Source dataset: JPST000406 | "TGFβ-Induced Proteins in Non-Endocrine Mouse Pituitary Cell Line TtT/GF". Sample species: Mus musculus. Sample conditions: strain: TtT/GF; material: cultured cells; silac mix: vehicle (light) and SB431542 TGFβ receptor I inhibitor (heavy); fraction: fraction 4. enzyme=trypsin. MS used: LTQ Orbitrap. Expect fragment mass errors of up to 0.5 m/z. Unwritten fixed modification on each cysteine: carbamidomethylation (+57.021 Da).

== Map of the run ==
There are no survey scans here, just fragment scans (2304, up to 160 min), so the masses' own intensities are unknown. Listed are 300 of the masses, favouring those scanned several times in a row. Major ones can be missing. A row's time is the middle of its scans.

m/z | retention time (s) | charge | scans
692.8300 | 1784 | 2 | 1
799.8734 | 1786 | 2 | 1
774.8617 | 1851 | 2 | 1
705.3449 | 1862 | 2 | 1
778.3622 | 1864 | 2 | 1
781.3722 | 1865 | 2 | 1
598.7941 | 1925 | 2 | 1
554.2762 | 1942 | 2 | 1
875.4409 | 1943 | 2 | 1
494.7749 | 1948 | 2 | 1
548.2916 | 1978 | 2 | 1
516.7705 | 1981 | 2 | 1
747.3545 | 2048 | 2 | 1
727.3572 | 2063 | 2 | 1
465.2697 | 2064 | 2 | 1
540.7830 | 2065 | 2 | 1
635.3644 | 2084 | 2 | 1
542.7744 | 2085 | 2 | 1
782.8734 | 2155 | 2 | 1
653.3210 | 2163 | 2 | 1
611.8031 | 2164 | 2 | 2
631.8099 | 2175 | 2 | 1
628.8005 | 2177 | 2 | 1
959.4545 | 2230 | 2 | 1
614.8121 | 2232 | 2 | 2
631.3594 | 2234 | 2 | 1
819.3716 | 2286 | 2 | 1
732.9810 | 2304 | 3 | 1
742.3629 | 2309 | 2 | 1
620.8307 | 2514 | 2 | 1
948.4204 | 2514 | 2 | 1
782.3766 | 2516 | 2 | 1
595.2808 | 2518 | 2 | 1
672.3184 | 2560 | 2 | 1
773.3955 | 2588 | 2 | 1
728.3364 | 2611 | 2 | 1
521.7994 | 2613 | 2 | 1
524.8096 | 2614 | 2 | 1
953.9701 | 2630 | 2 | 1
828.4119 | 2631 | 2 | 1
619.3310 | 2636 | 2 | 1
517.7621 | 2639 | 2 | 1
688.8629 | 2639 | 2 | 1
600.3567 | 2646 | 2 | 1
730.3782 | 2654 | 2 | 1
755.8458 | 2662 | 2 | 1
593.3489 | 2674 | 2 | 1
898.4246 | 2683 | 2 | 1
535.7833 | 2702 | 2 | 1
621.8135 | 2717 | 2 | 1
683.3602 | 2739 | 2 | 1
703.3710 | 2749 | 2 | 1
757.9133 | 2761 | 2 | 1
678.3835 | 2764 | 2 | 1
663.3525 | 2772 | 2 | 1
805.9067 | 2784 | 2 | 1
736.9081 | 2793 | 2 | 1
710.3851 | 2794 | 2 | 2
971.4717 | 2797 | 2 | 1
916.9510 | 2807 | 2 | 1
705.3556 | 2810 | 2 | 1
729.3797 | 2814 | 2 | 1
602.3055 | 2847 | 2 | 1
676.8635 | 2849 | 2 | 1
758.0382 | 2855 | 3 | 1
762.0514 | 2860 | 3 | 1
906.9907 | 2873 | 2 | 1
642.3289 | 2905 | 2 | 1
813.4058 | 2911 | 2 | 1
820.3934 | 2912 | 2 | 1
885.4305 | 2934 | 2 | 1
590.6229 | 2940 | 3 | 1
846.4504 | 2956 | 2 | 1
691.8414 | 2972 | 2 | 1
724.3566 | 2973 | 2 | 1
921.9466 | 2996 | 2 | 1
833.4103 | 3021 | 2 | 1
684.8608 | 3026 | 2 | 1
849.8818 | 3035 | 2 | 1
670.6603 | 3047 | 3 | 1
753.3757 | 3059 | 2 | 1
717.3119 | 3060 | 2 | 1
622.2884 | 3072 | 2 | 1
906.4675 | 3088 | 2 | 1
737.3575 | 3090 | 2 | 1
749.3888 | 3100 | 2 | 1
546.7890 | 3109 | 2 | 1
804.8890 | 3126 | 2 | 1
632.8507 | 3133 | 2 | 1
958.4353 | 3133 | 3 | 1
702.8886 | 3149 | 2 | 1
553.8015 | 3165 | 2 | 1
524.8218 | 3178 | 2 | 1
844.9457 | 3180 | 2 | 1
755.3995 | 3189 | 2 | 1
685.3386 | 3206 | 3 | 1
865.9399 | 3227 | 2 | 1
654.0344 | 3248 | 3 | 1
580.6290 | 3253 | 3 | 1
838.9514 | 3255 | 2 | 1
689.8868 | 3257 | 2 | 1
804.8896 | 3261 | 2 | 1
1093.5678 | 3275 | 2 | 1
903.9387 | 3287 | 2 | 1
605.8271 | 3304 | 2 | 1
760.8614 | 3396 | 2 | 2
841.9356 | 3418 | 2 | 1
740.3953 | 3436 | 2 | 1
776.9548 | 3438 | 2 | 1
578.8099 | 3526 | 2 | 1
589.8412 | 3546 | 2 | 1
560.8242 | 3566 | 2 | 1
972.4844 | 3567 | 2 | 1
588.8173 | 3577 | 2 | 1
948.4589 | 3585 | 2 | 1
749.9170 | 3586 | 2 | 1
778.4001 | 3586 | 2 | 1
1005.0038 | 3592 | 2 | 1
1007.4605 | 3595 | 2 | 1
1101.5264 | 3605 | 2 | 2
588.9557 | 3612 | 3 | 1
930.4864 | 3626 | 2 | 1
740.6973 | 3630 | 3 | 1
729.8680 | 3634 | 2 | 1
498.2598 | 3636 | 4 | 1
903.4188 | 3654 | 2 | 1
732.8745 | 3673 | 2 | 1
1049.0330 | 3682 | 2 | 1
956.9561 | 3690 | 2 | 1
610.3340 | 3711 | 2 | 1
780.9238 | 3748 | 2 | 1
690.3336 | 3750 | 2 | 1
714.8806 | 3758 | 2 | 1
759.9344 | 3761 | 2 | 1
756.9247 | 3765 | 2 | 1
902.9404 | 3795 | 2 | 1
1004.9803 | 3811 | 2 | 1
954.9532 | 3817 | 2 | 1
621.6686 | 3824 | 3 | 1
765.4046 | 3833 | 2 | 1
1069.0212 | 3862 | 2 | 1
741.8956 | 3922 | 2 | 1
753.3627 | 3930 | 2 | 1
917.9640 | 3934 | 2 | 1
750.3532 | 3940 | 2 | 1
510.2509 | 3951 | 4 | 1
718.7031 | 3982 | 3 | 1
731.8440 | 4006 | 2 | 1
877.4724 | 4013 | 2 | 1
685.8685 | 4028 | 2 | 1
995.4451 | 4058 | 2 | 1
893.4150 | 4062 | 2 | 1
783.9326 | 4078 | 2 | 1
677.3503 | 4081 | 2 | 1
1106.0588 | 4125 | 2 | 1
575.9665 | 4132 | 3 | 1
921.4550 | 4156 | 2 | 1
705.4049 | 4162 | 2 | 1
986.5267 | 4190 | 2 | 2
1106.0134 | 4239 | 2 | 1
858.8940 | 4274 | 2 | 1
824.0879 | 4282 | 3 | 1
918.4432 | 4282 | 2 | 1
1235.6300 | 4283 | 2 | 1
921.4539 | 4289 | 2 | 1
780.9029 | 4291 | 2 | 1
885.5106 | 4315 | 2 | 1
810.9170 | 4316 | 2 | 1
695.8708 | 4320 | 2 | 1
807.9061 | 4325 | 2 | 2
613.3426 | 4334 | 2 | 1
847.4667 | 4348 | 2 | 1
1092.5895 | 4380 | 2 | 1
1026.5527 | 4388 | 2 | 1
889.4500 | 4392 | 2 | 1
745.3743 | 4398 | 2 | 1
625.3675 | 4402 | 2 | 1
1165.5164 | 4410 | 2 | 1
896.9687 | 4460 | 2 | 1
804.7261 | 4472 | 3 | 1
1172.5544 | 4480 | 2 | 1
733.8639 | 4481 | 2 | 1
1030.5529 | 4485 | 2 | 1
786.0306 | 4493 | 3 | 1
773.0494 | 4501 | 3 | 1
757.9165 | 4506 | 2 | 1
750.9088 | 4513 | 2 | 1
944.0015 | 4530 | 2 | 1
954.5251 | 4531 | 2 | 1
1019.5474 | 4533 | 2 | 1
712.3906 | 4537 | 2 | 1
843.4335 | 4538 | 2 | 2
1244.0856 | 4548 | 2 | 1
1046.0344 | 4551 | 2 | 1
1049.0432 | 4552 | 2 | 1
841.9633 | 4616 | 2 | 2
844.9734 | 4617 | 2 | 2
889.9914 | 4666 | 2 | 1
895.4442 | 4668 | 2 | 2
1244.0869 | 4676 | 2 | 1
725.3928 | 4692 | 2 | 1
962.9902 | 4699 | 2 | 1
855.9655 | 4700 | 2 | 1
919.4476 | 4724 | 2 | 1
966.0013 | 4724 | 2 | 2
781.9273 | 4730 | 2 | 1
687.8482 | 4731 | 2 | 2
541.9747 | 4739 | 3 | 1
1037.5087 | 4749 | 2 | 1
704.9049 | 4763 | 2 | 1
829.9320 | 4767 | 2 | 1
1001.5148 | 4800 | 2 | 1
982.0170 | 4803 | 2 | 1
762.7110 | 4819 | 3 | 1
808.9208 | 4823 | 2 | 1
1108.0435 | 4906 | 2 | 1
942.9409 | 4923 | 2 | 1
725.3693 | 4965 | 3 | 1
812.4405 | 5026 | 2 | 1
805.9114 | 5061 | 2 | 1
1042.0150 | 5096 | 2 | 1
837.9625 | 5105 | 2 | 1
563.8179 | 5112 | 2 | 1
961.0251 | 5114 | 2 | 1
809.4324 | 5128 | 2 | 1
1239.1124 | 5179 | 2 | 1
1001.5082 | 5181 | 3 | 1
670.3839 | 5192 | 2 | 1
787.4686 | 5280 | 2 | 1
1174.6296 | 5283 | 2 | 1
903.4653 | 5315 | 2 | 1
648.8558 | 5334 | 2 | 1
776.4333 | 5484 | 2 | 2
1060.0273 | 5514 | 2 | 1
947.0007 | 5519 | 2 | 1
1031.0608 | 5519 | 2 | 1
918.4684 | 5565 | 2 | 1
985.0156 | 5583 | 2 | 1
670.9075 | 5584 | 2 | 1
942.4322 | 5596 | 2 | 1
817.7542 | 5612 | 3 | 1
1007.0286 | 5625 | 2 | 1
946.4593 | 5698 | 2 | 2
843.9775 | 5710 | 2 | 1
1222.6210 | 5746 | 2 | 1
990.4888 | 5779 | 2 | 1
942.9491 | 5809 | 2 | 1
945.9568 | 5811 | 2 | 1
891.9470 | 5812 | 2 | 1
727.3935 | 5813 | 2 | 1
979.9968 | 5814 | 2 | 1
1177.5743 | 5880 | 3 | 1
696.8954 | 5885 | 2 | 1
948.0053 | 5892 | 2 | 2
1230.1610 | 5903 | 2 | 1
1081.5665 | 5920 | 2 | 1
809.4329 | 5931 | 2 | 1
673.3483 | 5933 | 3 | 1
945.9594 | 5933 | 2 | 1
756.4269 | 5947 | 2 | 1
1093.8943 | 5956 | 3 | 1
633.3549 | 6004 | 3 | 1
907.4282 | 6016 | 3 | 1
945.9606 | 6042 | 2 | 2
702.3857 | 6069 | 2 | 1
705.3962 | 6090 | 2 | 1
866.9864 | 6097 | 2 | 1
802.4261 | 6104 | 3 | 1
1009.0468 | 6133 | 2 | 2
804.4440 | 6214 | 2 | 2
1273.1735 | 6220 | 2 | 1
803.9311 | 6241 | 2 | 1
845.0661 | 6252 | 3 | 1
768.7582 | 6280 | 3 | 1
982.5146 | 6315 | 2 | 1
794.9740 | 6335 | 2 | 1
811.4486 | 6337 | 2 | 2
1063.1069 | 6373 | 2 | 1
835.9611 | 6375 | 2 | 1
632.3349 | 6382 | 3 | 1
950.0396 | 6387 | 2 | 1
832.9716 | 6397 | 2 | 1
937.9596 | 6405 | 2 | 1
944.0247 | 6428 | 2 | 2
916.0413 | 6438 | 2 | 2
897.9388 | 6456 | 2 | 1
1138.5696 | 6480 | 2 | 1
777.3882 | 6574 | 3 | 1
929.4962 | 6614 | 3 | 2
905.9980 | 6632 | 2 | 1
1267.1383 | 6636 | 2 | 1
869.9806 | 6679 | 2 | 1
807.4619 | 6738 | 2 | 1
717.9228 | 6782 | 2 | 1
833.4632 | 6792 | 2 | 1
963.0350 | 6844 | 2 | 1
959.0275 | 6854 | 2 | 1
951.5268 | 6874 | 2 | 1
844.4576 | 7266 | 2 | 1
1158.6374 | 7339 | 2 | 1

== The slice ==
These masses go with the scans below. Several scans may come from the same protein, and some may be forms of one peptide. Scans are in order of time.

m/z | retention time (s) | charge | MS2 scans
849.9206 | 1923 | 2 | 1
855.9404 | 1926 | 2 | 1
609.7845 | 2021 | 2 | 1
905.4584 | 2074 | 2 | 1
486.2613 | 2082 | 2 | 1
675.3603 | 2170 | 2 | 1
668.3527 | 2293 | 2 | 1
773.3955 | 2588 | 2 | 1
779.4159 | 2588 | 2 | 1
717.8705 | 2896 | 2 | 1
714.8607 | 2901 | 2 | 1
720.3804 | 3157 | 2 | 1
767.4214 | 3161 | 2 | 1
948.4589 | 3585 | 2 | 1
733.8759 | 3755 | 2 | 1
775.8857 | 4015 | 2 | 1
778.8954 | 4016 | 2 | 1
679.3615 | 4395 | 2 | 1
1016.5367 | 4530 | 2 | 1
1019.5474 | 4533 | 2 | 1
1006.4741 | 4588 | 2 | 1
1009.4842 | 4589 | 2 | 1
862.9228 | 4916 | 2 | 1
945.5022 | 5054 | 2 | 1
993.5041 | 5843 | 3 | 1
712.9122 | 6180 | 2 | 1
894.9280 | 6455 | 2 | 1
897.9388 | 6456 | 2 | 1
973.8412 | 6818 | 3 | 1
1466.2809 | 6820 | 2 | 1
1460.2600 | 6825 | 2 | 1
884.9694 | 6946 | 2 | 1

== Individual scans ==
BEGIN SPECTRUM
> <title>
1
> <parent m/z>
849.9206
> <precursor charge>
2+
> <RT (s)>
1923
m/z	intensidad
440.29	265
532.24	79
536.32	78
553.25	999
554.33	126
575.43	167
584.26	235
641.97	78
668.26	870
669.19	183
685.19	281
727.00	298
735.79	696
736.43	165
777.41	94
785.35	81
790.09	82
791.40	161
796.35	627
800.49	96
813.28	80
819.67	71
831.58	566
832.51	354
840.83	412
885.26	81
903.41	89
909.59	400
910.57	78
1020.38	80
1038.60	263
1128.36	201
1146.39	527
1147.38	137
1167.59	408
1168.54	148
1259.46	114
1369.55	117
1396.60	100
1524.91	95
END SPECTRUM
Candidate peptides:
* VETSDEEIKDLHQR [99%]
Source protein: Epoxide hydrolase 1 (Ephx1, Q9D379)
Interpreted peaks:
y3: 440.29
b5: 532.24
y4-NH3: 536.32
y4: 553.25
y4 M+1: 554.33
y9-H2O++: 575.43
y9++: 584.26
y10++: 641.97
y5: 668.26
y5 M+1: 669.19
y11++: 685.19
y12-H2O++: 727.00
y12++: 735.79
b7: 790.09
y13-H2O++: 791.40
y6: 796.35
y13++: 800.49
parent-H2O++: 840.83
b8-H2O: 885.26
b8: 903.41
y7: 909.59
y7 M+1: 910.57
y8-H2O: 1020.38
y8: 1038.60
b10-H2O: 1128.36
b10: 1146.39
b10 M+1: 1147.38
y9: 1167.59
y9 M+1: 1168.54
b11: 1259.46
y11: 1369.55
b12: 1396.60

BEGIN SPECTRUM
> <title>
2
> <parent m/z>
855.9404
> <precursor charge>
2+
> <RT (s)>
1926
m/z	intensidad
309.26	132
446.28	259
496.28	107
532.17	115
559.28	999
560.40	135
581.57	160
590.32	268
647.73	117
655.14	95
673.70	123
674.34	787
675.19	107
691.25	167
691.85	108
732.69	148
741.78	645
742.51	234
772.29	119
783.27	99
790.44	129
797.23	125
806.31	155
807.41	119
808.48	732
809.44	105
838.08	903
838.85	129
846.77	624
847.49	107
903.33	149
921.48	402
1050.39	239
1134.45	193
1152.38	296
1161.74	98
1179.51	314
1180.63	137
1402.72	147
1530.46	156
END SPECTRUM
Relative to scan 1, the neutral mass is about 12.04 Da heavier. The peaks in common include that scan's b5 and b8. Moved by the same mass, divided by the ion's charge: scan 1's y6 to 808.48, y7 to 921.48, y8 to 1050.39, y9 to 1179.51, y9++ to 590.32.
Candidate peptides:
* VETSDEEIK(+6)DLHQR(+6) [99%]
Source protein: Epoxide hydrolase 1 (Ephx1, Q9D379)
Interpreted peaks:
y2: 309.26
y3: 446.28
b5: 532.17
y4: 559.28
y4 M+1: 560.40
y9++: 590.32
y10++: 647.73
y5: 674.34
y5 M+1: 675.19
y11++: 691.25
y12++: 741.78
b7-H2O: 772.29
y6-H2O or b7: 790.44
y13++: 806.31
y6: 808.48
y6 M+1: 809.44
parent-H2O++: 846.77
b8: 903.33
y7: 921.48
y8: 1050.39
b10-H2O: 1134.45
b10: 1152.38
y9: 1179.51
y9 M+1: 1180.63
b12: 1402.72
b13: 1530.46

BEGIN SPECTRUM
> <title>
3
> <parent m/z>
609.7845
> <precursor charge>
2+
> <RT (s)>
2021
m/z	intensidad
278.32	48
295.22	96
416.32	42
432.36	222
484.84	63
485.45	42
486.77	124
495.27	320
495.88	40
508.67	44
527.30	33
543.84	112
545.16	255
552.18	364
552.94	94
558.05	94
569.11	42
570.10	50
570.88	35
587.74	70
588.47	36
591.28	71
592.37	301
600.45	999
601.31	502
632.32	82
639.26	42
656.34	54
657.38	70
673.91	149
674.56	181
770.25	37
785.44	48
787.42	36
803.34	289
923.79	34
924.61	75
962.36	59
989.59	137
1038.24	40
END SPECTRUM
Candidate peptides:
* DNWEELHNR(+6) [99%]
Source protein: Puromycin-sensitive aminopeptidase (Npepps, Q11011)
Interpreted peaks:
y2-NH3: 278.32
y2: 295.22
b3: 416.32
y3: 432.36
y7++: 495.27
b4 or y4: 545.16
y8++: 552.18
parent-H2O++: 600.45
y5: 674.56
b6-NH3: 770.25
y6-H2O: 785.44
b6: 787.42
y6: 803.34
b7: 924.61
y7: 989.59

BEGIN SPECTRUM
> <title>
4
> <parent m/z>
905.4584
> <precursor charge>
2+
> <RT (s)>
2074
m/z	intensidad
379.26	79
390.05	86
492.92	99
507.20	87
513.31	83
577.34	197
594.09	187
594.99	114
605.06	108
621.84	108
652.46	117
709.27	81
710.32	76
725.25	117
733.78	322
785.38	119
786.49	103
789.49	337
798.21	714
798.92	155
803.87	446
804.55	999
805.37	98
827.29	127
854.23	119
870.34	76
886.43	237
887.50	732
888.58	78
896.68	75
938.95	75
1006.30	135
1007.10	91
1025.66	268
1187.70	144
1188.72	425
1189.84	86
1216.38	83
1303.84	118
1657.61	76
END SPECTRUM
Candidate peptides:
* VDEYDYSK(+6)PIQGQQK(+6) [99%]
Source protein: Succinate dehydrogenase [ubiquinone] flavoprotein subunit, mitochondrial (Sdha, Q8K2B3)
Interpreted peaks:
b4: 507.20
y9++: 513.31
y5-NH3: 577.34
y5 or a5: 594.09
y11++: 652.46
y12++: 733.78
b6: 785.38
y13-H2O++: 789.49
y13++: 798.21
y7: 804.55
y7 M+1: 805.37
b7-H2O: 854.23
parent-H2O++: 896.68
b8: 1006.30
y9: 1025.66
y10: 1188.72
y10 M+1: 1189.84
b10: 1216.38
y11: 1303.84
b14: 1657.61

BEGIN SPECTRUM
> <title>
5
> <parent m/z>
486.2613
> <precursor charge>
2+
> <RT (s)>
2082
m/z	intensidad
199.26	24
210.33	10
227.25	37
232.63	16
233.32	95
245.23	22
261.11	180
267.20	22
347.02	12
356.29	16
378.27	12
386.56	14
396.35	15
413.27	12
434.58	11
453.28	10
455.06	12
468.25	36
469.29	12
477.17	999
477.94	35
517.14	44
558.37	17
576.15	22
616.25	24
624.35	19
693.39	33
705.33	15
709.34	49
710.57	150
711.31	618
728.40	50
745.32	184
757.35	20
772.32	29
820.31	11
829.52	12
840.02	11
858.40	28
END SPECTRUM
Candidate peptides:
* LFSEVENK(+6) [99%]
Source protein: Insulin-degrading enzyme (Ide, Q9JHR7)
Interpreted peaks:
b2: 261.11
y2: 267.20
b5: 576.15
y6-H2O: 693.39
b6: 705.33
y6: 711.31
y7: 858.40

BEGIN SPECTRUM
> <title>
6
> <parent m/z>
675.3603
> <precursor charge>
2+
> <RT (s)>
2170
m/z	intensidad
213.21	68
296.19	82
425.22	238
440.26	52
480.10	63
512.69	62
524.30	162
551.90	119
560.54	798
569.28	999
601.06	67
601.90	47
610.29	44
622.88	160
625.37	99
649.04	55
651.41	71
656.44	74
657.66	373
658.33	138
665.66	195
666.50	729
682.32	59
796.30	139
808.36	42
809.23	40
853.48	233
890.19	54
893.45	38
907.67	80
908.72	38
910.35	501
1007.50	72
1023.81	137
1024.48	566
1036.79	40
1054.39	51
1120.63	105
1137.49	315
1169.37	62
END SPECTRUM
Candidate peptides:
* LVINGGNGTVEDR(+6) [99%]
Source protein: CD44 antigen (Cd44, P15379)
Interpreted peaks:
b2: 213.21
y2: 296.19
y3: 425.22
b4: 440.26
y10++: 512.69
y4: 524.30
y11-H2O++: 560.54
y11++: 569.28
y5: 625.37
b7-NH3: 651.41
parent-H2O++: 666.50
y6: 682.32
y7: 796.30
b9-H2O: 808.36
y8: 853.48
y9-NH3: 893.45
y9: 910.35
y10-NH3: 1007.50
y10: 1024.48
y11-NH3: 1120.63
y11: 1137.49

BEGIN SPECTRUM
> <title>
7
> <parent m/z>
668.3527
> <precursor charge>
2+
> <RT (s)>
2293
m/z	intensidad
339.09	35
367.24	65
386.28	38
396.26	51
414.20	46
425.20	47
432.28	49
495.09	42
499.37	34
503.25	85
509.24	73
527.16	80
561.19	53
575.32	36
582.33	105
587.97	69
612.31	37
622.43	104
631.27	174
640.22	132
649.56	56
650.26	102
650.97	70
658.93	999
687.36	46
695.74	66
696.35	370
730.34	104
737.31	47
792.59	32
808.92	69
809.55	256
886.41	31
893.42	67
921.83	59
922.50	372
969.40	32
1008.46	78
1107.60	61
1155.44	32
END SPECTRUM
Candidate peptides:
* GEGGILINSQGER(+6) [99%]
Source protein: Succinate dehydrogenase [ubiquinone] flavoprotein subunit, mitochondrial (Sdha, Q8K2B3)
Interpreted peaks:
y3: 367.24
a5: 386.28
b5-H2O: 396.26
b5: 414.20
y4: 495.09
a6: 499.37
b6-H2O: 509.24
b6: 527.16
y11++: 575.32
y5: 582.33
b7-H2O: 622.43
y12-H2O++ or y12-NH3++: 631.27
b7: 640.22
parent-H2O++: 658.93
y6: 696.35
b8-NH3: 737.31
y7: 809.55
y8: 922.50
b10: 969.40
b11-H2O: 1008.46
b12: 1155.44

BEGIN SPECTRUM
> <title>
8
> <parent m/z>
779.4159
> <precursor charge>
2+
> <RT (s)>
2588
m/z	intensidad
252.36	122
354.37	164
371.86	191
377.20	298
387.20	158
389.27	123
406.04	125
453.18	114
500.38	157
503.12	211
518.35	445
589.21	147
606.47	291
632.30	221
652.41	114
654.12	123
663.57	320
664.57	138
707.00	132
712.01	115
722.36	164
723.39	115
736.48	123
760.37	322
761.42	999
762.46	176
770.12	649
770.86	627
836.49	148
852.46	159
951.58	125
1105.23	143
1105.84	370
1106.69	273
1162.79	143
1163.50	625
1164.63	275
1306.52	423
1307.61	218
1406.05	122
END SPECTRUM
Candidate peptides:
* K(+6)PYPDDENLVEVK(+6) [99%]
Source protein: Puromycin-sensitive aminopeptidase (Npepps, Q11011)
Interpreted peaks:
y2: 252.36
y6++: 354.37
b3-H2O: 377.20
b5-H2O: 589.21
y11++: 663.57
b6: 722.36
parent-H2O++: 770.12
y7: 836.49
y8: 951.58
y10: 1163.50
y10 M+1: 1164.63
b11: 1306.52
b11 M+1: 1307.61

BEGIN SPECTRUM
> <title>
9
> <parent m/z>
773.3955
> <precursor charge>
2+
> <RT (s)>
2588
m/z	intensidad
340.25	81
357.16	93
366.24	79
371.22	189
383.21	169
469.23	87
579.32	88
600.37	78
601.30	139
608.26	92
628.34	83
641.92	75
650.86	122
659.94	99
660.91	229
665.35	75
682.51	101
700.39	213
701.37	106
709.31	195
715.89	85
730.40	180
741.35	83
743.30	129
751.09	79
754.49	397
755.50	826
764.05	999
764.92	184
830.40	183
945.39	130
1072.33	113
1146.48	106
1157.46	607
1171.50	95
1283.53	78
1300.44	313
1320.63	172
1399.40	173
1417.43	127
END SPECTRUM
Candidate peptides:
* KPYPDDENLVEVK [99%]
Source protein: Puromycin-sensitive aminopeptidase (Npepps, Q11011)
Interpreted peaks:
y3-H2O: 357.16
b3-H2O: 371.22
b4-NH3: 469.23
y10++: 579.32
b5: 601.30
b11-H2O++: 641.92
b11++: 650.86
y11++: 660.91
b12++ or y12-H2O++: 700.39
y12++: 709.31
parent-H2O++: 764.05
y7: 830.40
y8: 945.39
b9: 1072.33
y10: 1157.46
b10: 1171.50
b11-NH3: 1283.53
b11: 1300.44
y11: 1320.63
b12: 1399.40
y12: 1417.43

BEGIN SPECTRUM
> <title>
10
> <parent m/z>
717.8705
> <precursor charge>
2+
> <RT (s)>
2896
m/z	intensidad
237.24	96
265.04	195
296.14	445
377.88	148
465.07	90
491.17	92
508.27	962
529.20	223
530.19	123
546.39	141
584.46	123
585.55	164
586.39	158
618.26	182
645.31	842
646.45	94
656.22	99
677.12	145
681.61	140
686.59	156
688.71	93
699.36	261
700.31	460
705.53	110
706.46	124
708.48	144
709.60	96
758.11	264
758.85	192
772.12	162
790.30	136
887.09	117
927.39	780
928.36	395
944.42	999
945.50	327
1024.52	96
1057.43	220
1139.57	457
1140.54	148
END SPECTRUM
Candidate peptides:
* TYIIGELHPDDR(+6) [99%]
Source protein: Cytochrome b5 (Cyb5a, P56395)
Interpreted peaks:
a2: 237.24
b2: 265.04
y2: 296.14
b4: 491.17
y4: 508.27
y9++: 529.20
y5: 645.31
y5 M+1: 646.45
b6: 677.12
y6: 758.11
b7: 790.30
b8: 927.39
b8 M+1: 928.36
y8: 944.42
y8 M+1: 945.50
b9: 1024.52
y9: 1057.43
b10: 1139.57
b10 M+1: 1140.54

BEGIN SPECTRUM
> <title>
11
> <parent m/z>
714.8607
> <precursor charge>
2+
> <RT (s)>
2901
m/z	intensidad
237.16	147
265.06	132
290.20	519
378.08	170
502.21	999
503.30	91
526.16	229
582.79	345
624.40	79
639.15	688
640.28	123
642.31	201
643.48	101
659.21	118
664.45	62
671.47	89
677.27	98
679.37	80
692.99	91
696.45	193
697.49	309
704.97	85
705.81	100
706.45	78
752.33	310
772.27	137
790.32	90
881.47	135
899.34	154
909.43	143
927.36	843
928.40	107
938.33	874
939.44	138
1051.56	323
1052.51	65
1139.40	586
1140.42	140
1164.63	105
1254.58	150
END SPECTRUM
Compared with scan 10, the neutral mass is about 6.02 Da lighter. Recurring here: that scan's b2, b6, b7, b8 and b10. Moved by the same mass: scan 10's y2 to 290.20, y4 to 502.21, y5 to 639.15, y6 to 752.33, y8 to 938.33.
Candidate peptides:
* TYIIGELHPDDR [99%]
Source protein: Cytochrome b5 (Cyb5a, P56395)
Interpreted peaks:
a2: 237.16
b2: 265.06
y2: 290.20
b3: 378.08
y4: 502.21
y4 M+1: 503.30
y9++: 526.16
y10++: 582.79
y5: 639.15
y5 M+1: 640.28
b6-H2O: 659.21
y11++: 664.45
b6: 677.27
parent-H2O++: 705.81
y6: 752.33
b7-H2O: 772.27
b7: 790.32
y7: 881.47
b8-H2O: 909.43
b8: 927.36
b8 M+1: 928.40
y8: 938.33
y8 M+1: 939.44
y9: 1051.56
y9 M+1: 1052.51
b10: 1139.40
b10 M+1: 1140.42
y10: 1164.63
b11: 1254.58

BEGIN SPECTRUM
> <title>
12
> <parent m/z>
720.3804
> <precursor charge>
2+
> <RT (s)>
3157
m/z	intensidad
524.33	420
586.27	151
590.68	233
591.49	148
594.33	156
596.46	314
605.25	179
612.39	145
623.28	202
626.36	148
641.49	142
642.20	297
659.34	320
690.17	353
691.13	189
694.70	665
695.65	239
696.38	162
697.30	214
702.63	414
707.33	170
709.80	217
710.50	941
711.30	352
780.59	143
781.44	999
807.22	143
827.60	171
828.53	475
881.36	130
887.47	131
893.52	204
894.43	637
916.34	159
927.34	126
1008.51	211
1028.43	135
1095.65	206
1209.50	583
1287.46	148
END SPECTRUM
Candidate peptides:
* MVNSNLASVEELK(+6) [99%]
Source protein: Pyruvate dehydrogenase E1 component subunit alpha, somatic form, mitochondrial (Pdha1, P35486)
Interpreted peaks:
y4: 524.33
y11++ or y5-H2O: 605.25
y5: 623.28
b6-NH3: 642.20
b6: 659.34
y6: 710.50
y7: 781.44
y8: 894.43
b9: 916.34
y9: 1008.51
b10-NH3: 1028.43
y10: 1095.65
y11: 1209.50
b12: 1287.46

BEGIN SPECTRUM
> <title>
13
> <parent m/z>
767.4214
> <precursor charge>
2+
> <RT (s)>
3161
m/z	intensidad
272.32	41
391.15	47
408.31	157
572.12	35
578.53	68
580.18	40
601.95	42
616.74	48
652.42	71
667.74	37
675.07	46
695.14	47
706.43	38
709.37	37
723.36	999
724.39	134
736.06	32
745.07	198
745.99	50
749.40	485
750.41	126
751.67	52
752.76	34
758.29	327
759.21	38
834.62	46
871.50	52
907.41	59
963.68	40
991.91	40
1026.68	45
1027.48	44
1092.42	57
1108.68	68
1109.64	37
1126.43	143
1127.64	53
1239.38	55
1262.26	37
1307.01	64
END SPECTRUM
Candidate peptides:
* LNITEEQQAVLNR(+6) [99%]
Source protein: Echinoderm microtubule-associated protein-like 1 (Eml1, Q05BC3)
Interpreted peaks:
y3-NH3: 391.15
y3: 408.31
y5: 578.53
y6: 706.43
parent-H2O++: 758.29
y7: 834.62
y8: 963.68
b10-H2O: 1108.68
b10: 1126.43

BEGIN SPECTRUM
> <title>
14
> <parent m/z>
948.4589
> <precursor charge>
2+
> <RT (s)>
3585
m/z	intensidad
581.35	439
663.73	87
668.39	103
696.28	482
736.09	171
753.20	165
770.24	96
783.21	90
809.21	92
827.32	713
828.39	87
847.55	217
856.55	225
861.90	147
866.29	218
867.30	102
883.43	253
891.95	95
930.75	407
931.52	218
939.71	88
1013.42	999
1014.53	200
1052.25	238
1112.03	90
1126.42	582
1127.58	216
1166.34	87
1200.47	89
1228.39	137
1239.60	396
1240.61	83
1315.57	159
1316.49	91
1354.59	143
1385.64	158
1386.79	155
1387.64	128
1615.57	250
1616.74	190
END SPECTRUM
Candidate peptides:
* IAENNDLLWMDYHQK(+6) [99%]
Source protein: Myc box-dependent-interacting protein 1 (Bin1, O08539)
Interpreted peaks:
y4: 581.35
y5: 696.28
b7: 770.24
y6: 827.32
y6 M+1: 828.39
y13++: 856.55
b8-NH3: 866.29
b8-NH3 M+1: 867.30
b8: 883.43
y14++: 891.95
parent-H2O++: 939.71
y7: 1013.42
y7 M+1: 1014.53
y8: 1126.42
y8 M+1: 1127.58
b10: 1200.47
y9: 1239.60
y9 M+1: 1240.61
b11: 1315.57
b11 M+1: 1316.49
y10: 1354.59
b13: 1615.57
b13 M+1: 1616.74

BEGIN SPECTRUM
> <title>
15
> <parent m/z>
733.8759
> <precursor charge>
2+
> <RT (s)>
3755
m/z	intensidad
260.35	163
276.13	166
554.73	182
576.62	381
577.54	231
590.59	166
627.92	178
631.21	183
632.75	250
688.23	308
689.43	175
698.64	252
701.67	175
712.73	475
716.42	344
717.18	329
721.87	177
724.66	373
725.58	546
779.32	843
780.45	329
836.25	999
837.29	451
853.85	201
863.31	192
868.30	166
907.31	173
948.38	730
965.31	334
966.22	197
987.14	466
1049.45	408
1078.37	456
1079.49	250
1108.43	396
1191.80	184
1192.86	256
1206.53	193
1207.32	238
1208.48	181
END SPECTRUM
Candidate peptides:
* FQILEGPPESMGR(+6) [85%]
Source protein: Rab GDP dissociation inhibitor alpha (Gdi1, P50396)
Interpreted peaks:
b2: 276.13
b5: 631.21
b6: 688.23
b6 M+1: 689.43
parent-H2O++: 724.66
parent-NH3++: 725.58
y7: 779.32
y7 M+1: 780.45
y8: 836.25
y8 M+1: 837.29
y9: 965.31
y9 M+1: 966.22
y10: 1078.37
y10 M+1: 1079.49

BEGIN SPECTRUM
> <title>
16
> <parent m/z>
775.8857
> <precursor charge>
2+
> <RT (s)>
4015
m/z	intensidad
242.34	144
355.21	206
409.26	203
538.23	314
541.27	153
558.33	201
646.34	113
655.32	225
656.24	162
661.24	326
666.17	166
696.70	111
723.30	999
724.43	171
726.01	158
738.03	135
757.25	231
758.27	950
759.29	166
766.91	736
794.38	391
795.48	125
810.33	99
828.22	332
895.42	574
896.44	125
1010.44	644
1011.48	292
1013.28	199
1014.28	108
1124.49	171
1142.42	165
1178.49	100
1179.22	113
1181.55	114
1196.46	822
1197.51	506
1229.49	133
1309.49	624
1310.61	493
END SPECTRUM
Candidate peptides:
* LQIWDTAGQESFR [99%]
Source protein: Ras-related protein Rab-2A (Rab2a, P53994) (or a close relative)
Interpreted peaks:
b2: 242.34
b3: 355.21
y3: 409.26
y4: 538.23
b4: 541.27
y11-H2O++: 646.34
y11++: 655.32
y5: 666.17
y6: 723.30
y6 M+1: 724.43
b6: 757.25
parent-H2O++: 766.91
y7: 794.38
y7 M+1: 795.48
b7-H2O: 810.33
b7: 828.22
y8: 895.42
y8 M+1: 896.44
y9: 1010.44
y9 M+1: 1011.48
b9: 1013.28
b9 M+1: 1014.28
b10-H2O: 1124.49
b10: 1142.42
y10-H2O: 1178.49
y10: 1196.46
y10 M+1: 1197.51
b11: 1229.49
y11: 1309.49
y11 M+1: 1310.61

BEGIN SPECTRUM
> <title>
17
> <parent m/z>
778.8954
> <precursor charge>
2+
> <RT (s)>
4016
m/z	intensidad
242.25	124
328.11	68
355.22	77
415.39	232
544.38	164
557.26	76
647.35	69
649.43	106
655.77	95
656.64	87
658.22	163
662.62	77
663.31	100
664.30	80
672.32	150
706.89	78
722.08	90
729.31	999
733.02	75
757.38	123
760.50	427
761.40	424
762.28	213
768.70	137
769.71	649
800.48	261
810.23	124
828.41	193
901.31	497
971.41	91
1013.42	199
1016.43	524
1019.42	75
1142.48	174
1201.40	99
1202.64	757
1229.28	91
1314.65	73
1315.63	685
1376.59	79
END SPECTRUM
Relative to scan 16, the neutral mass is about 6.02 Da heavier. Recurring here: that scan's b2, b3, b6, b7, b9 and b10. Shifted by that mass: scan 16's y3 to 415.39, y4 to 544.38, y5 to 672.32, y6 to 729.31, y7 to 800.48.
Candidate peptides:
* LQIWDTAGQESFR(+6) [99%]
Source protein: Ras-related protein Rab-2A (Rab2a, P53994) (or a close relative)
Interpreted peaks:
b2: 242.25
y2: 328.11
b3: 355.22
y3: 415.39
y4: 544.38
y11-H2O++: 649.43
y11++: 658.22
y5: 672.32
y6: 729.31
b6: 757.38
parent-H2O++: 769.71
y7: 800.48
b7-H2O: 810.23
b7: 828.41
y8: 901.31
b9: 1013.42
y9: 1016.43
b10: 1142.48
y10: 1202.64
y11: 1315.63
b12: 1376.59

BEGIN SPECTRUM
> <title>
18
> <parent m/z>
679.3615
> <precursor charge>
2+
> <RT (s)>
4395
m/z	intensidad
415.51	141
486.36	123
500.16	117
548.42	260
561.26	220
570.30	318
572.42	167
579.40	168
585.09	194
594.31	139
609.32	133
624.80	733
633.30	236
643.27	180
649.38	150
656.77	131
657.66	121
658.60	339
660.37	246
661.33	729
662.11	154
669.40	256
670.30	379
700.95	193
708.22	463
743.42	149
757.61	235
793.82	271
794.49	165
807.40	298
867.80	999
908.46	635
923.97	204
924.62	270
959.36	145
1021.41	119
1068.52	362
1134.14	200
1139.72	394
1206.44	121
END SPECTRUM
Candidate peptides:
* FAACTVEEILAK(+6) [99%]
Source protein: 182 kDa tankyrase-1-binding protein (Tnks1bp1, P58871)
Interpreted peaks:
y5-H2O or y10-H2O++: 561.26
y10++: 570.30
y5: 579.40
parent-H2O++: 670.30
y6: 708.22
y7: 807.40
y8: 908.46
b9: 1021.41
y9: 1068.52
y10: 1139.72

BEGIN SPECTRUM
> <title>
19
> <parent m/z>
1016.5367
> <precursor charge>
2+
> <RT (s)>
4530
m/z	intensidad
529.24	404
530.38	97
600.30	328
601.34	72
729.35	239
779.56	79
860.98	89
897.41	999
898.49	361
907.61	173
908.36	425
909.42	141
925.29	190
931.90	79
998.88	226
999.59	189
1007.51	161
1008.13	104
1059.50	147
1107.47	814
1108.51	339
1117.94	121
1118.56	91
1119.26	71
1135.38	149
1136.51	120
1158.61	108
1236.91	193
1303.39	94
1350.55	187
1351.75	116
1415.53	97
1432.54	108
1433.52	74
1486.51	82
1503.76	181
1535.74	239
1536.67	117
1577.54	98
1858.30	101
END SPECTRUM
Candidate peptides:
* QLAALGQNEPLPAEAPWAR [99%]
Source protein: Rho guanine nucleotide exchange factor 2 (Arhgef2, Q60875)
Interpreted peaks:
y4: 529.24
y4 M+1: 530.38
y5: 600.30
y5 M+1: 601.34
y6: 729.35
b8-NH3: 779.56
y8: 897.41
y8 M+1: 898.49
b9-NH3: 908.36
b9-NH3 M+1: 909.42
b9: 925.29
parent-H2O++: 1007.51
y10: 1107.47
y10 M+1: 1108.51
b11-NH3: 1118.56
y12: 1350.55
y12 M+1: 1351.75
b15: 1503.76
y14: 1535.74
y14 M+1: 1536.67

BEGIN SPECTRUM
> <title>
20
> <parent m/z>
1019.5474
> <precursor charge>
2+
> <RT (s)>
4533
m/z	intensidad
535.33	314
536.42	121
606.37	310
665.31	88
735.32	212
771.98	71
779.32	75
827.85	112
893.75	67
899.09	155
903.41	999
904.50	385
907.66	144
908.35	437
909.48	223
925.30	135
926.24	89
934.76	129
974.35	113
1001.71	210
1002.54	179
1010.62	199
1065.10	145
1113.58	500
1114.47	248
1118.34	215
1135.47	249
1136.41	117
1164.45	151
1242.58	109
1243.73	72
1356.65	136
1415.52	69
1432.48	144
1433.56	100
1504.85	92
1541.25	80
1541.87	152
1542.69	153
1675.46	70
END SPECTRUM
Against scan 19, the neutral mass is about 6.02 Da heavier. The peaks in common include scan 19's b9. Shifted by that mass: that scan's y4 to 535.33, y5 to 606.37, y6 to 735.32, y8 to 903.41, y10 to 1113.58.
Candidate peptides:
* QLAALGQNEPLPAEAPWAR(+6) [99%]
Source protein: Rho guanine nucleotide exchange factor 2 (Arhgef2, Q60875)
Interpreted peaks:
y4: 535.33
y5: 606.37
b7-NH3: 665.31
y6: 735.32
b8-NH3: 779.32
y15++: 827.85
y17++: 899.09
y8: 903.41
y8 M+1: 904.50
b9-NH3: 908.35
b9-NH3 M+1: 909.48
b9: 925.30
b9 M+1: 926.24
parent-H2O++: 1010.62
y10: 1113.58
y10 M+1: 1114.47
b11: 1135.47
b11 M+1: 1136.41
y11: 1242.58
y11 M+1: 1243.73
y12: 1356.65
b14-NH3: 1415.52
b14: 1432.48
b14 M+1: 1433.56
y14: 1541.87
y14 M+1: 1542.69

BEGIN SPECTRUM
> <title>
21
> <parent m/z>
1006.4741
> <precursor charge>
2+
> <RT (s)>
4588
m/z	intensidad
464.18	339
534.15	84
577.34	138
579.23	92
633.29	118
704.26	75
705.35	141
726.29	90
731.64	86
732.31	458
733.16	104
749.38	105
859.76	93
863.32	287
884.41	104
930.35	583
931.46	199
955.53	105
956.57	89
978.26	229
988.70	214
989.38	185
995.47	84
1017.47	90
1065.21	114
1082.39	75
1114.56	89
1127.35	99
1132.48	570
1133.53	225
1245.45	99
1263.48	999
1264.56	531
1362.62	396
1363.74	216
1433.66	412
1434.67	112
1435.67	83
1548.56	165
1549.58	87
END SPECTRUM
Candidate peptides:
* FFGNLAVMDSPQQICER [99%]
Source protein: 26S proteasome non-ATPase regulatory subunit 5 (Psmd5, Q8BJY1)
Interpreted peaks:
y3: 464.18
y4: 577.34
b5: 579.23
b6-NH3: 633.29
y5: 705.35
b7-NH3: 732.31
b7-NH3 M+1: 733.16
b7: 749.38
b8-NH3: 863.32
y7: 930.35
y7 M+1: 931.46
b9: 995.47
y8: 1017.47
b10: 1082.39
y9-H2O: 1114.56
y9: 1132.48
y9 M+1: 1133.53
y10-H2O: 1245.45
y10: 1263.48
y10 M+1: 1264.56
y11: 1362.62
y11 M+1: 1363.74
y12: 1433.66
y12 M+1: 1434.67
b13: 1435.67

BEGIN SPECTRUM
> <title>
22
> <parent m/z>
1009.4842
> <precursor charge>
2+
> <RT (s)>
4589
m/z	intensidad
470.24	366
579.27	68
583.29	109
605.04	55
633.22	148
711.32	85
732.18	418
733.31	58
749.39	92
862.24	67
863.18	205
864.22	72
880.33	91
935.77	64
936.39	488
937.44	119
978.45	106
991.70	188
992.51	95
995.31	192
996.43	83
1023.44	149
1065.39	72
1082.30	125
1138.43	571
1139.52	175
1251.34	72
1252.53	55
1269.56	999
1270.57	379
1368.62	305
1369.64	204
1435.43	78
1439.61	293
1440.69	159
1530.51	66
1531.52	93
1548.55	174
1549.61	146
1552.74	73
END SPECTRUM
Compared with scan 21, the neutral mass is about 6.02 Da heavier. Recurring here: that scan's b5, b7, b9, b10 and b13. Moved by the same mass: that scan's y3 to 470.24, y4 to 583.29, y5 to 711.32, y7 to 936.39, y8 to 1023.44.
Candidate peptides:
* FFGNLAVMDSPQQICER(+6) [99%]
Source protein: 26S proteasome non-ATPase regulatory subunit 5 (Psmd5, Q8BJY1)
Interpreted peaks:
y3: 470.24
b5: 579.27
y4: 583.29
b6-NH3: 633.22
y5: 711.32
b7-NH3: 732.18
b7-NH3 M+1: 733.31
b7: 749.39
b8: 880.33
y16++: 935.77
y7: 936.39
y7 M+1: 937.44
b9-NH3: 978.45
b9: 995.31
b9 M+1: 996.43
y8: 1023.44
b10-NH3: 1065.39
b10: 1082.30
y9: 1138.43
y9 M+1: 1139.52
y10: 1269.56
y10 M+1: 1270.57
y11: 1368.62
y11 M+1: 1369.64
b13: 1435.43
y12: 1439.61
y12 M+1: 1440.69
y13: 1552.74

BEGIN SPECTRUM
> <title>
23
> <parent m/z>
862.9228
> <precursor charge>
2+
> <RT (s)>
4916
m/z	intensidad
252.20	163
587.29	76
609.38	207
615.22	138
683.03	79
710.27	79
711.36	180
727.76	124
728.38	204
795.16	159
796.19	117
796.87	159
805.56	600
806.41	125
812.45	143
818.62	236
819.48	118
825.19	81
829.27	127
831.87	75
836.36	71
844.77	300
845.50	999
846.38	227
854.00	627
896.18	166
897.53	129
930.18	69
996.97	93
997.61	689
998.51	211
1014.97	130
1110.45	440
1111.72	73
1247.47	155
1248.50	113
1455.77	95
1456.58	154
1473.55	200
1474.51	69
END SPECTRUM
Candidate peptides:
* DTFNHLTTWLEDAR(+6) [99%]
Source protein: Ras-related protein Rab-2A (Rab2a, P53994)
Interpreted peaks:
y2: 252.20
a5: 587.29
y5: 609.38
b5: 615.22
b6-H2O: 710.27
b6-NH3: 711.36
b6: 728.38
y6: 795.16
y13++: 805.56
b7: 829.27
parent-H2O++: 854.00
y7: 896.18
b8: 930.18
y8: 997.61
y8 M+1: 998.51
y9: 1110.45
y10: 1247.47
y10 M+1: 1248.50
b12-NH3: 1456.58
b12: 1473.55
b12 M+1: 1474.51

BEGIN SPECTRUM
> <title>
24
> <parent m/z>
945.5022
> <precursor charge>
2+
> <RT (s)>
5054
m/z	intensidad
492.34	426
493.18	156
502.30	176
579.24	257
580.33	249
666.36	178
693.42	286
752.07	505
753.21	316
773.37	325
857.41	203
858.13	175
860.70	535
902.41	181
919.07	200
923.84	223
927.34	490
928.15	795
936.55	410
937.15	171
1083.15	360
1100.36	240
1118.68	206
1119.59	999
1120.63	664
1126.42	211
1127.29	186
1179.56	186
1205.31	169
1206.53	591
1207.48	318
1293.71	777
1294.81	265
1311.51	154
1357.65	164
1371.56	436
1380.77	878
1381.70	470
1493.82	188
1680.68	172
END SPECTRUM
Candidate peptides:
* GPGAGGLSSSPSEILQELGK(+6) [90%]
Source protein: Glutaminase kidney isoform, mitochondrial (Gls, D3Z7P3)
Interpreted peaks:
b7-H2O: 492.34
b7-H2O M+1: 493.18
b8-H2O: 579.24
y5: 580.33
b9-H2O: 666.36
y6: 693.42
parent-H2O++: 936.55
y10: 1119.59
y10 M+1: 1120.63
b14-H2O: 1179.56
y11: 1206.53
y11 M+1: 1207.48
y12: 1293.71
y12 M+1: 1294.81
y13: 1380.77
y13 M+1: 1381.70
y14: 1493.82

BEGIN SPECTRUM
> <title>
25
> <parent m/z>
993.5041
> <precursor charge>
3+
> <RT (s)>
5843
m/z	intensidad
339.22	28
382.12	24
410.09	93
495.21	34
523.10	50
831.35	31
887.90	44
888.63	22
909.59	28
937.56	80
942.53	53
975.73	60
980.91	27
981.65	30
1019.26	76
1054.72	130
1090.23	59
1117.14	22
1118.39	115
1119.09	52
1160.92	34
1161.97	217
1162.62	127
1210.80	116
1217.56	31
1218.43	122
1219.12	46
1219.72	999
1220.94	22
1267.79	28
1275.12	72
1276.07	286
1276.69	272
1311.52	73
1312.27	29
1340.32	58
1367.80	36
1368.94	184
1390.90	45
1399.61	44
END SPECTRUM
Candidate peptides:
* ELGGAIDSGAAYVLEQASSHIGNSTQAAVR(+6) [99%]
Source protein: Atlastin-3 (Atl3, Q91YH5)
Interpreted peaks:
b4-H2O: 339.22
b5-H2O: 410.09
y16++: 831.35
y9: 909.59
y18++: 937.56
b11: 942.53
y19++: 1019.26
y20++: 1054.72
y21++: 1090.23
y22++: 1118.39
y23++: 1161.97
y24-H2O++: 1210.80
y24++: 1219.72
y25++: 1276.07
y26++: 1311.52
y27++: 1340.32
y28++: 1368.94
b29++: 1399.61

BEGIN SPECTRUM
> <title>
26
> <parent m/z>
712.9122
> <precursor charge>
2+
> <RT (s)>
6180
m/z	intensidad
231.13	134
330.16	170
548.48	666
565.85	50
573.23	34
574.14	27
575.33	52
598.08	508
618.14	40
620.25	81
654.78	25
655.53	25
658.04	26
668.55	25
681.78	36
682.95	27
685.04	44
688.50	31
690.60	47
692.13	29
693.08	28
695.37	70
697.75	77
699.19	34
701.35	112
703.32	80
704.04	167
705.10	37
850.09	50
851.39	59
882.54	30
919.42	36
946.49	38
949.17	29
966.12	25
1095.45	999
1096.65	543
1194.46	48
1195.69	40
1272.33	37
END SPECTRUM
Candidate peptides:
* TEVPFEFPLLVK(+6) [99%]
Source protein: Vacuolar protein sorting-associated protein 26C (Vps26c, O35075)
Interpreted peaks:
b2: 231.13
b3: 330.16
y9++: 548.48
y5: 575.33
y10++: 598.08
b6: 703.32
parent-H2O++: 704.04
b7: 850.09
y7: 851.39
a8: 919.42
y9: 1095.45
y10: 1194.46

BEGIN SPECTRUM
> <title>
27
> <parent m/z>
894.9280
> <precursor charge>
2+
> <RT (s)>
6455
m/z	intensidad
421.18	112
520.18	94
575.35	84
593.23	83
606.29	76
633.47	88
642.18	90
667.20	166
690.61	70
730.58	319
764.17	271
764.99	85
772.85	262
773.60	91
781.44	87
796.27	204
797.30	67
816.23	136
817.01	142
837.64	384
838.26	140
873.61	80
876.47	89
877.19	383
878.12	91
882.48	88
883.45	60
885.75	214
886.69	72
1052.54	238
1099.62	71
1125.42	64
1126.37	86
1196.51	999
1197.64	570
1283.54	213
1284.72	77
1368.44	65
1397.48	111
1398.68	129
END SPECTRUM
Candidate peptides:
* LMFNSPGFVEFVMDR [99%]
Source protein: 26S proteasome non-ATPase regulatory subunit 5 (Psmd5, Q8BJY1)
Interpreted peaks:
y3: 421.18
y4: 520.18
b5: 593.23
y11-H2O++: 633.47
y11++: 642.18
y5: 667.20
y13++: 772.85
y6: 796.27
y6 M+1: 797.30
y14++: 838.26
parent-H2O++: 885.75
y9: 1099.62
y10: 1196.51
y10 M+1: 1197.64
y11: 1283.54
y11 M+1: 1284.72
b12: 1368.44
y12: 1397.48

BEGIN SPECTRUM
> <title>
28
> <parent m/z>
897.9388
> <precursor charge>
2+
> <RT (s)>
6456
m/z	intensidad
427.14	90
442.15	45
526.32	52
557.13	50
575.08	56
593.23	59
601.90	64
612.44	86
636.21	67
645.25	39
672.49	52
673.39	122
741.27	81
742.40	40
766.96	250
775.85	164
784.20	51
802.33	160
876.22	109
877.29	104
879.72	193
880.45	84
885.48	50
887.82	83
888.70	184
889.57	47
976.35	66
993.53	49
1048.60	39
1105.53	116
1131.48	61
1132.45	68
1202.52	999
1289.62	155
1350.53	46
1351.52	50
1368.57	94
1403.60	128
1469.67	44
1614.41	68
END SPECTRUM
Relative to scan 27, the neutral mass is about 6.02 Da heavier. The peaks in common include that scan's b5 and b12. Moved by the same mass: that scan's y3 to 427.14, y4 to 526.32, y5 to 673.39, y6 to 802.33, y9 to 1105.53.
Candidate peptides:
* LMFNSPGFVEFVMDR(+6) [99%]
Source protein: 26S proteasome non-ATPase regulatory subunit 5 (Psmd5, Q8BJY1)
Interpreted peaks:
y3: 427.14
y7-H2O++: 442.15
y4: 526.32
b5-H2O: 575.08
b5: 593.23
y10++: 601.90
y11-H2O++: 636.21
y11++: 645.25
y5: 673.39
y13-H2O++: 766.96
y13++: 775.85
y6: 802.33
b8-H2O: 876.22
parent-H2O++: 888.70
b9-NH3: 976.35
b9: 993.53
y8: 1048.60
y9: 1105.53
y10: 1202.52
y11: 1289.62
b12-H2O: 1350.53
b12-NH3: 1351.52
b12: 1368.57
y12: 1403.60

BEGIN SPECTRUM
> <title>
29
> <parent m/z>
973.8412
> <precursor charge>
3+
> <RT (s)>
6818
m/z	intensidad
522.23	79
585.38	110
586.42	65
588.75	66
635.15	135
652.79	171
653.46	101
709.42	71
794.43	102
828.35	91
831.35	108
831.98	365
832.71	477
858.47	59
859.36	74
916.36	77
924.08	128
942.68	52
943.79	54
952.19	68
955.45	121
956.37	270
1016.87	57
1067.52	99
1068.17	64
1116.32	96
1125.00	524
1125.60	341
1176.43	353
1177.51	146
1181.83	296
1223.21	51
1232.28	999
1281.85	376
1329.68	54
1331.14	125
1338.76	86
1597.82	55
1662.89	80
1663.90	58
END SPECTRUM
Candidate peptides:
* EEVVTIDTWMQGLLKPTCLYGQLPK [99%]
Source protein: Glutathione S-transferase P 1 (Gstp1, P19157) (or a close relative)
Interpreted peaks:
y10++: 588.75
y11++: 652.79
y12++: 709.42
y14++: 794.43
y15++: 858.47
a8: 859.36
y16++: 924.08
y17++: 1016.87
y18++: 1067.52
y19-H2O++: 1116.32
y19++: 1125.00
y10: 1176.43
y10 M+1: 1177.51
y20++: 1181.83
y21-H2O++: 1223.21
y21++: 1232.28
y22++: 1281.85
b23-H2O++: 1329.68
y23++: 1331.14
b23++: 1338.76
b14-H2O: 1597.82

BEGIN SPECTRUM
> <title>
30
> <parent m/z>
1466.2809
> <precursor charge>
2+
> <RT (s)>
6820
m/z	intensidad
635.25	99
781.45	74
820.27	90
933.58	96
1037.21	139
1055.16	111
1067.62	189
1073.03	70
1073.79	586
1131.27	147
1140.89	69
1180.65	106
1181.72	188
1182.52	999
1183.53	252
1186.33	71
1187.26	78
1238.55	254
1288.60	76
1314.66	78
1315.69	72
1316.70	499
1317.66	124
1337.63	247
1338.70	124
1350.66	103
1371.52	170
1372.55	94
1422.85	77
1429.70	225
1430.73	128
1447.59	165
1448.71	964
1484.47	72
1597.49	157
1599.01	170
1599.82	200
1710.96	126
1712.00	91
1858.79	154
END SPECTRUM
Against scan 29, the neutral mass is about 12.05 Da heavier. Moved by the same mass, divided by the ion's charge: scan 29's y18++ to 1073.79, y19++ to 1131.27, y21++ to 1238.55, y23++ to 1337.63.
Candidate peptides:
* EEVVTIDTWMQGLLK(+6)PTCLYGQLPK(+6) [90%]
Source protein: Glutathione S-transferase P 1 (Gstp1, P19157) (or a close relative)
Interpreted peaks:
y18++: 1073.79
y19++: 1131.27
y10: 1182.52
y10 M+1: 1183.53
b10-H2O: 1186.33
y21++: 1238.55
b11-H2O: 1314.66
b11-H2O M+1: 1315.69
y11: 1316.70
y11 M+1: 1317.66
y23++: 1337.63
b12-H2O: 1371.52
y12: 1429.70
y12 M+1: 1430.73
b13-H2O: 1484.47
y14: 1599.82
y15-NH3: 1710.96
y15-NH3 M+1: 1712.00
y16: 1858.79

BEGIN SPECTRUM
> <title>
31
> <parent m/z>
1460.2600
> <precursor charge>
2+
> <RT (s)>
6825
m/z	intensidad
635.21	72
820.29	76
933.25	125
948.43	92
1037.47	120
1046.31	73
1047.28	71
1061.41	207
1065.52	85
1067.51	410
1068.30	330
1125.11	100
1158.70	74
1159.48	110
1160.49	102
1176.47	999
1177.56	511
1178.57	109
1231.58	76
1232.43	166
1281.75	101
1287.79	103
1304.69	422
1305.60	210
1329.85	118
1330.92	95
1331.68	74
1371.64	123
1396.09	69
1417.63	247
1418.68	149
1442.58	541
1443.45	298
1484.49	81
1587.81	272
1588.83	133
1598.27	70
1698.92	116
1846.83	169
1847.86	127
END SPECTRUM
The same neutral mass as scan 29, at another charge and at about the same time. Shared peaks include that scan's y10, y18++, y19++ and y22++.
Candidate peptides:
* EEVVTIDTWMQGLLKPTCLYGQLPK [90%]
Source protein: Glutathione S-transferase P 1 (Gstp1, P19157) (or a close relative)
Interpreted peaks:
y9-H2O: 1061.41
y18++: 1067.51
y19++: 1125.11
y10-NH3: 1159.48
y10-NH3 M+1: 1160.49
y10: 1176.47
y10 M+1: 1177.56
y22++: 1281.75
y11: 1304.69
y11 M+1: 1305.60
b12-H2O: 1371.64
y24++: 1396.09
y12: 1417.63
y12 M+1: 1418.68
b13-H2O: 1484.49
y14: 1587.81
y14 M+1: 1588.83
y16: 1846.83
y16 M+1: 1847.86

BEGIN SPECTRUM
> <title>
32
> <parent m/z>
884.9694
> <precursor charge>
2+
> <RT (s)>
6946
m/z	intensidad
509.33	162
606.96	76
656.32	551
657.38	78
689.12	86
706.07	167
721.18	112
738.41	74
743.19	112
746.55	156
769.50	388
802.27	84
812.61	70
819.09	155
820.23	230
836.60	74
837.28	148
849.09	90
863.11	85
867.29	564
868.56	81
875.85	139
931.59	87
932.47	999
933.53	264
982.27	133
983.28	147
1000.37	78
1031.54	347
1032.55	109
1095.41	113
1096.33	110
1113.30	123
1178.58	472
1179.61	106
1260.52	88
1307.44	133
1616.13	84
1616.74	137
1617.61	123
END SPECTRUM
Candidate peptides:
* ISFNEFVYIFQEVK(+6) [99%]
Source protein: Plastin-3 (Pls3, Q99K51)
Interpreted peaks:
y4: 509.33
y5: 656.32
y5 M+1: 657.38
b6-NH3: 721.18
b6: 738.41
y6: 769.50
b7-NH3: 820.23
b7: 837.28
parent-H2O++: 875.85
y7: 932.47
y7 M+1: 933.53
b8-H2O: 982.27
b8-NH3: 983.28
b8: 1000.37
y8: 1031.54
y8 M+1: 1032.55
b9-H2O: 1095.41
b9: 1113.30
y9: 1178.58
y9 M+1: 1179.61
b10: 1260.52
y10: 1307.44
b13: 1616.74
b13 M+1: 1617.61

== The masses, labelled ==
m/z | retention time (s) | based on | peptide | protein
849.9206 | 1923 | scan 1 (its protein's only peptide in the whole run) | VETSDEEIKDLHQR | Ephx1 (rests on one peptide)
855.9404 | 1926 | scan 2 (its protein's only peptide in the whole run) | VETSDEEIK(+6)DLHQR(+6) | Ephx1 (rests on one peptide)
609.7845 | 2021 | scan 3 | DNWEELHNR(+6) | Npepps
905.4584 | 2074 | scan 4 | VDEYDYSK(+6)PIQGQQK(+6) | Sdha
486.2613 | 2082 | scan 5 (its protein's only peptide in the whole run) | LFSEVENK(+6) | Ide (rests on one peptide)
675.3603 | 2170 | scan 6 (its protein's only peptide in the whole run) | LVINGGNGTVEDR(+6) | Cd44 (rests on one peptide)
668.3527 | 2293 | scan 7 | GEGGILINSQGER(+6) | Sdha
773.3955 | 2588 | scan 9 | KPYPDDENLVEVK | Npepps
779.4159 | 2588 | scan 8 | K(+6)PYPDDENLVEVK(+6) | Npepps
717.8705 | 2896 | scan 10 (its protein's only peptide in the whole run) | TYIIGELHPDDR(+6) | Cyb5a (rests on one peptide)
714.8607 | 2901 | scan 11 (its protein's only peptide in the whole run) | TYIIGELHPDDR | Cyb5a (rests on one peptide)
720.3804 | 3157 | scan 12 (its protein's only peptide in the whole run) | MVNSNLASVEELK(+6) | Pdha1 (rests on one peptide)
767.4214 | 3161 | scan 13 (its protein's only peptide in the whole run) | LNITEEQQAVLNR(+6) | Eml1 (rests on one peptide)
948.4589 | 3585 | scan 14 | IAENNDLLWMDYHQK(+6) | Bin1
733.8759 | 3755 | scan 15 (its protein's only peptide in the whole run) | FQILEGPPESMGR(+6) | Gdi1 (rests on one peptide)
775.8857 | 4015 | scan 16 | LQIWDTAGQESFR | Rab2a (or a close relative)
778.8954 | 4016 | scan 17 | LQIWDTAGQESFR(+6) | Rab2a (or a close relative)
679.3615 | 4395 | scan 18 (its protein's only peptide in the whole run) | FAACTVEEILAK(+6) | Tnks1bp1 (rests on one peptide)
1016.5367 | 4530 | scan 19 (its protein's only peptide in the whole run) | QLAALGQNEPLPAEAPWAR | Arhgef2 (rests on one peptide)
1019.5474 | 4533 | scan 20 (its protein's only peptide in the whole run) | QLAALGQNEPLPAEAPWAR(+6) | Arhgef2 (rests on one peptide)
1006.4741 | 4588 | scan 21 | FFGNLAVMDSPQQICER | Psmd5
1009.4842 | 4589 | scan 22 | FFGNLAVMDSPQQICER(+6) | Psmd5
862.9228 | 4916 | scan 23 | DTFNHLTTWLEDAR(+6) | Rab2a
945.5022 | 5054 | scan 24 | GPGAGGLSSSPSEILQELGK(+6) | Gls
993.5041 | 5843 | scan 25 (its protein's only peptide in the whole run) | ELGGAIDSGAAYVLEQASSHIGNSTQAAVR(+6) | Atl3 (rests on one peptide)
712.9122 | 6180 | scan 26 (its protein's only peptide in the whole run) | TEVPFEFPLLVK(+6) | Vps26c (rests on one peptide)
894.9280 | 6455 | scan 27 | LMFNSPGFVEFVMDR | Psmd5
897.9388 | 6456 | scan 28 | LMFNSPGFVEFVMDR(+6) | Psmd5
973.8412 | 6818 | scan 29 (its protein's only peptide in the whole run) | EEVVTIDTWMQGLLKPTCLYGQLPK | Gstp1 (or a close relative) (rests on one peptide)
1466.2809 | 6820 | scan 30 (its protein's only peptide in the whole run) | EEVVTIDTWMQGLLK(+6)PTCLYGQLPK(+6) | Gstp1 (or a close relative) (rests on one peptide)
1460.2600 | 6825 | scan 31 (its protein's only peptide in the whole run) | EEVVTIDTWMQGLLKPTCLYGQLPK | Gstp1 (or a close relative) (rests on one peptide)
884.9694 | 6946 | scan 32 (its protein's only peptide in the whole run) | ISFNEFVYIFQEVK(+6) | Pls3 (rests on one peptide)

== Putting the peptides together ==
- Scans 3, 8 and 9: 2 peptides of Puromycin-sensitive aminopeptidase (Npepps, Q11011). These scans cover residues 223-235 and 834-842 of its 920 residues.
- Scans 4 and 7: 2 peptides of Succinate dehydrogenase [ubiquinone] flavoprotein subunit, mitochondrial (Sdha, Q8K2B3). These scans cover residues 313-325 and 601-615 of its 664 residues.
- Scans 16, 17 and 23: 2 peptides of Ras-related protein Rab-2A (Rab2a, P53994). These scans cover residues 57-69 and 92-105 of its 212 residues. 1 of the peptides could also come from a close relative.
- Scans 21, 22, 27 and 28: 2 peptides of 26S proteasome non-ATPase regulatory subunit 5 (Psmd5, Q8BJY1). These scans cover residues 276-292 and 430-444 of its 504 residues.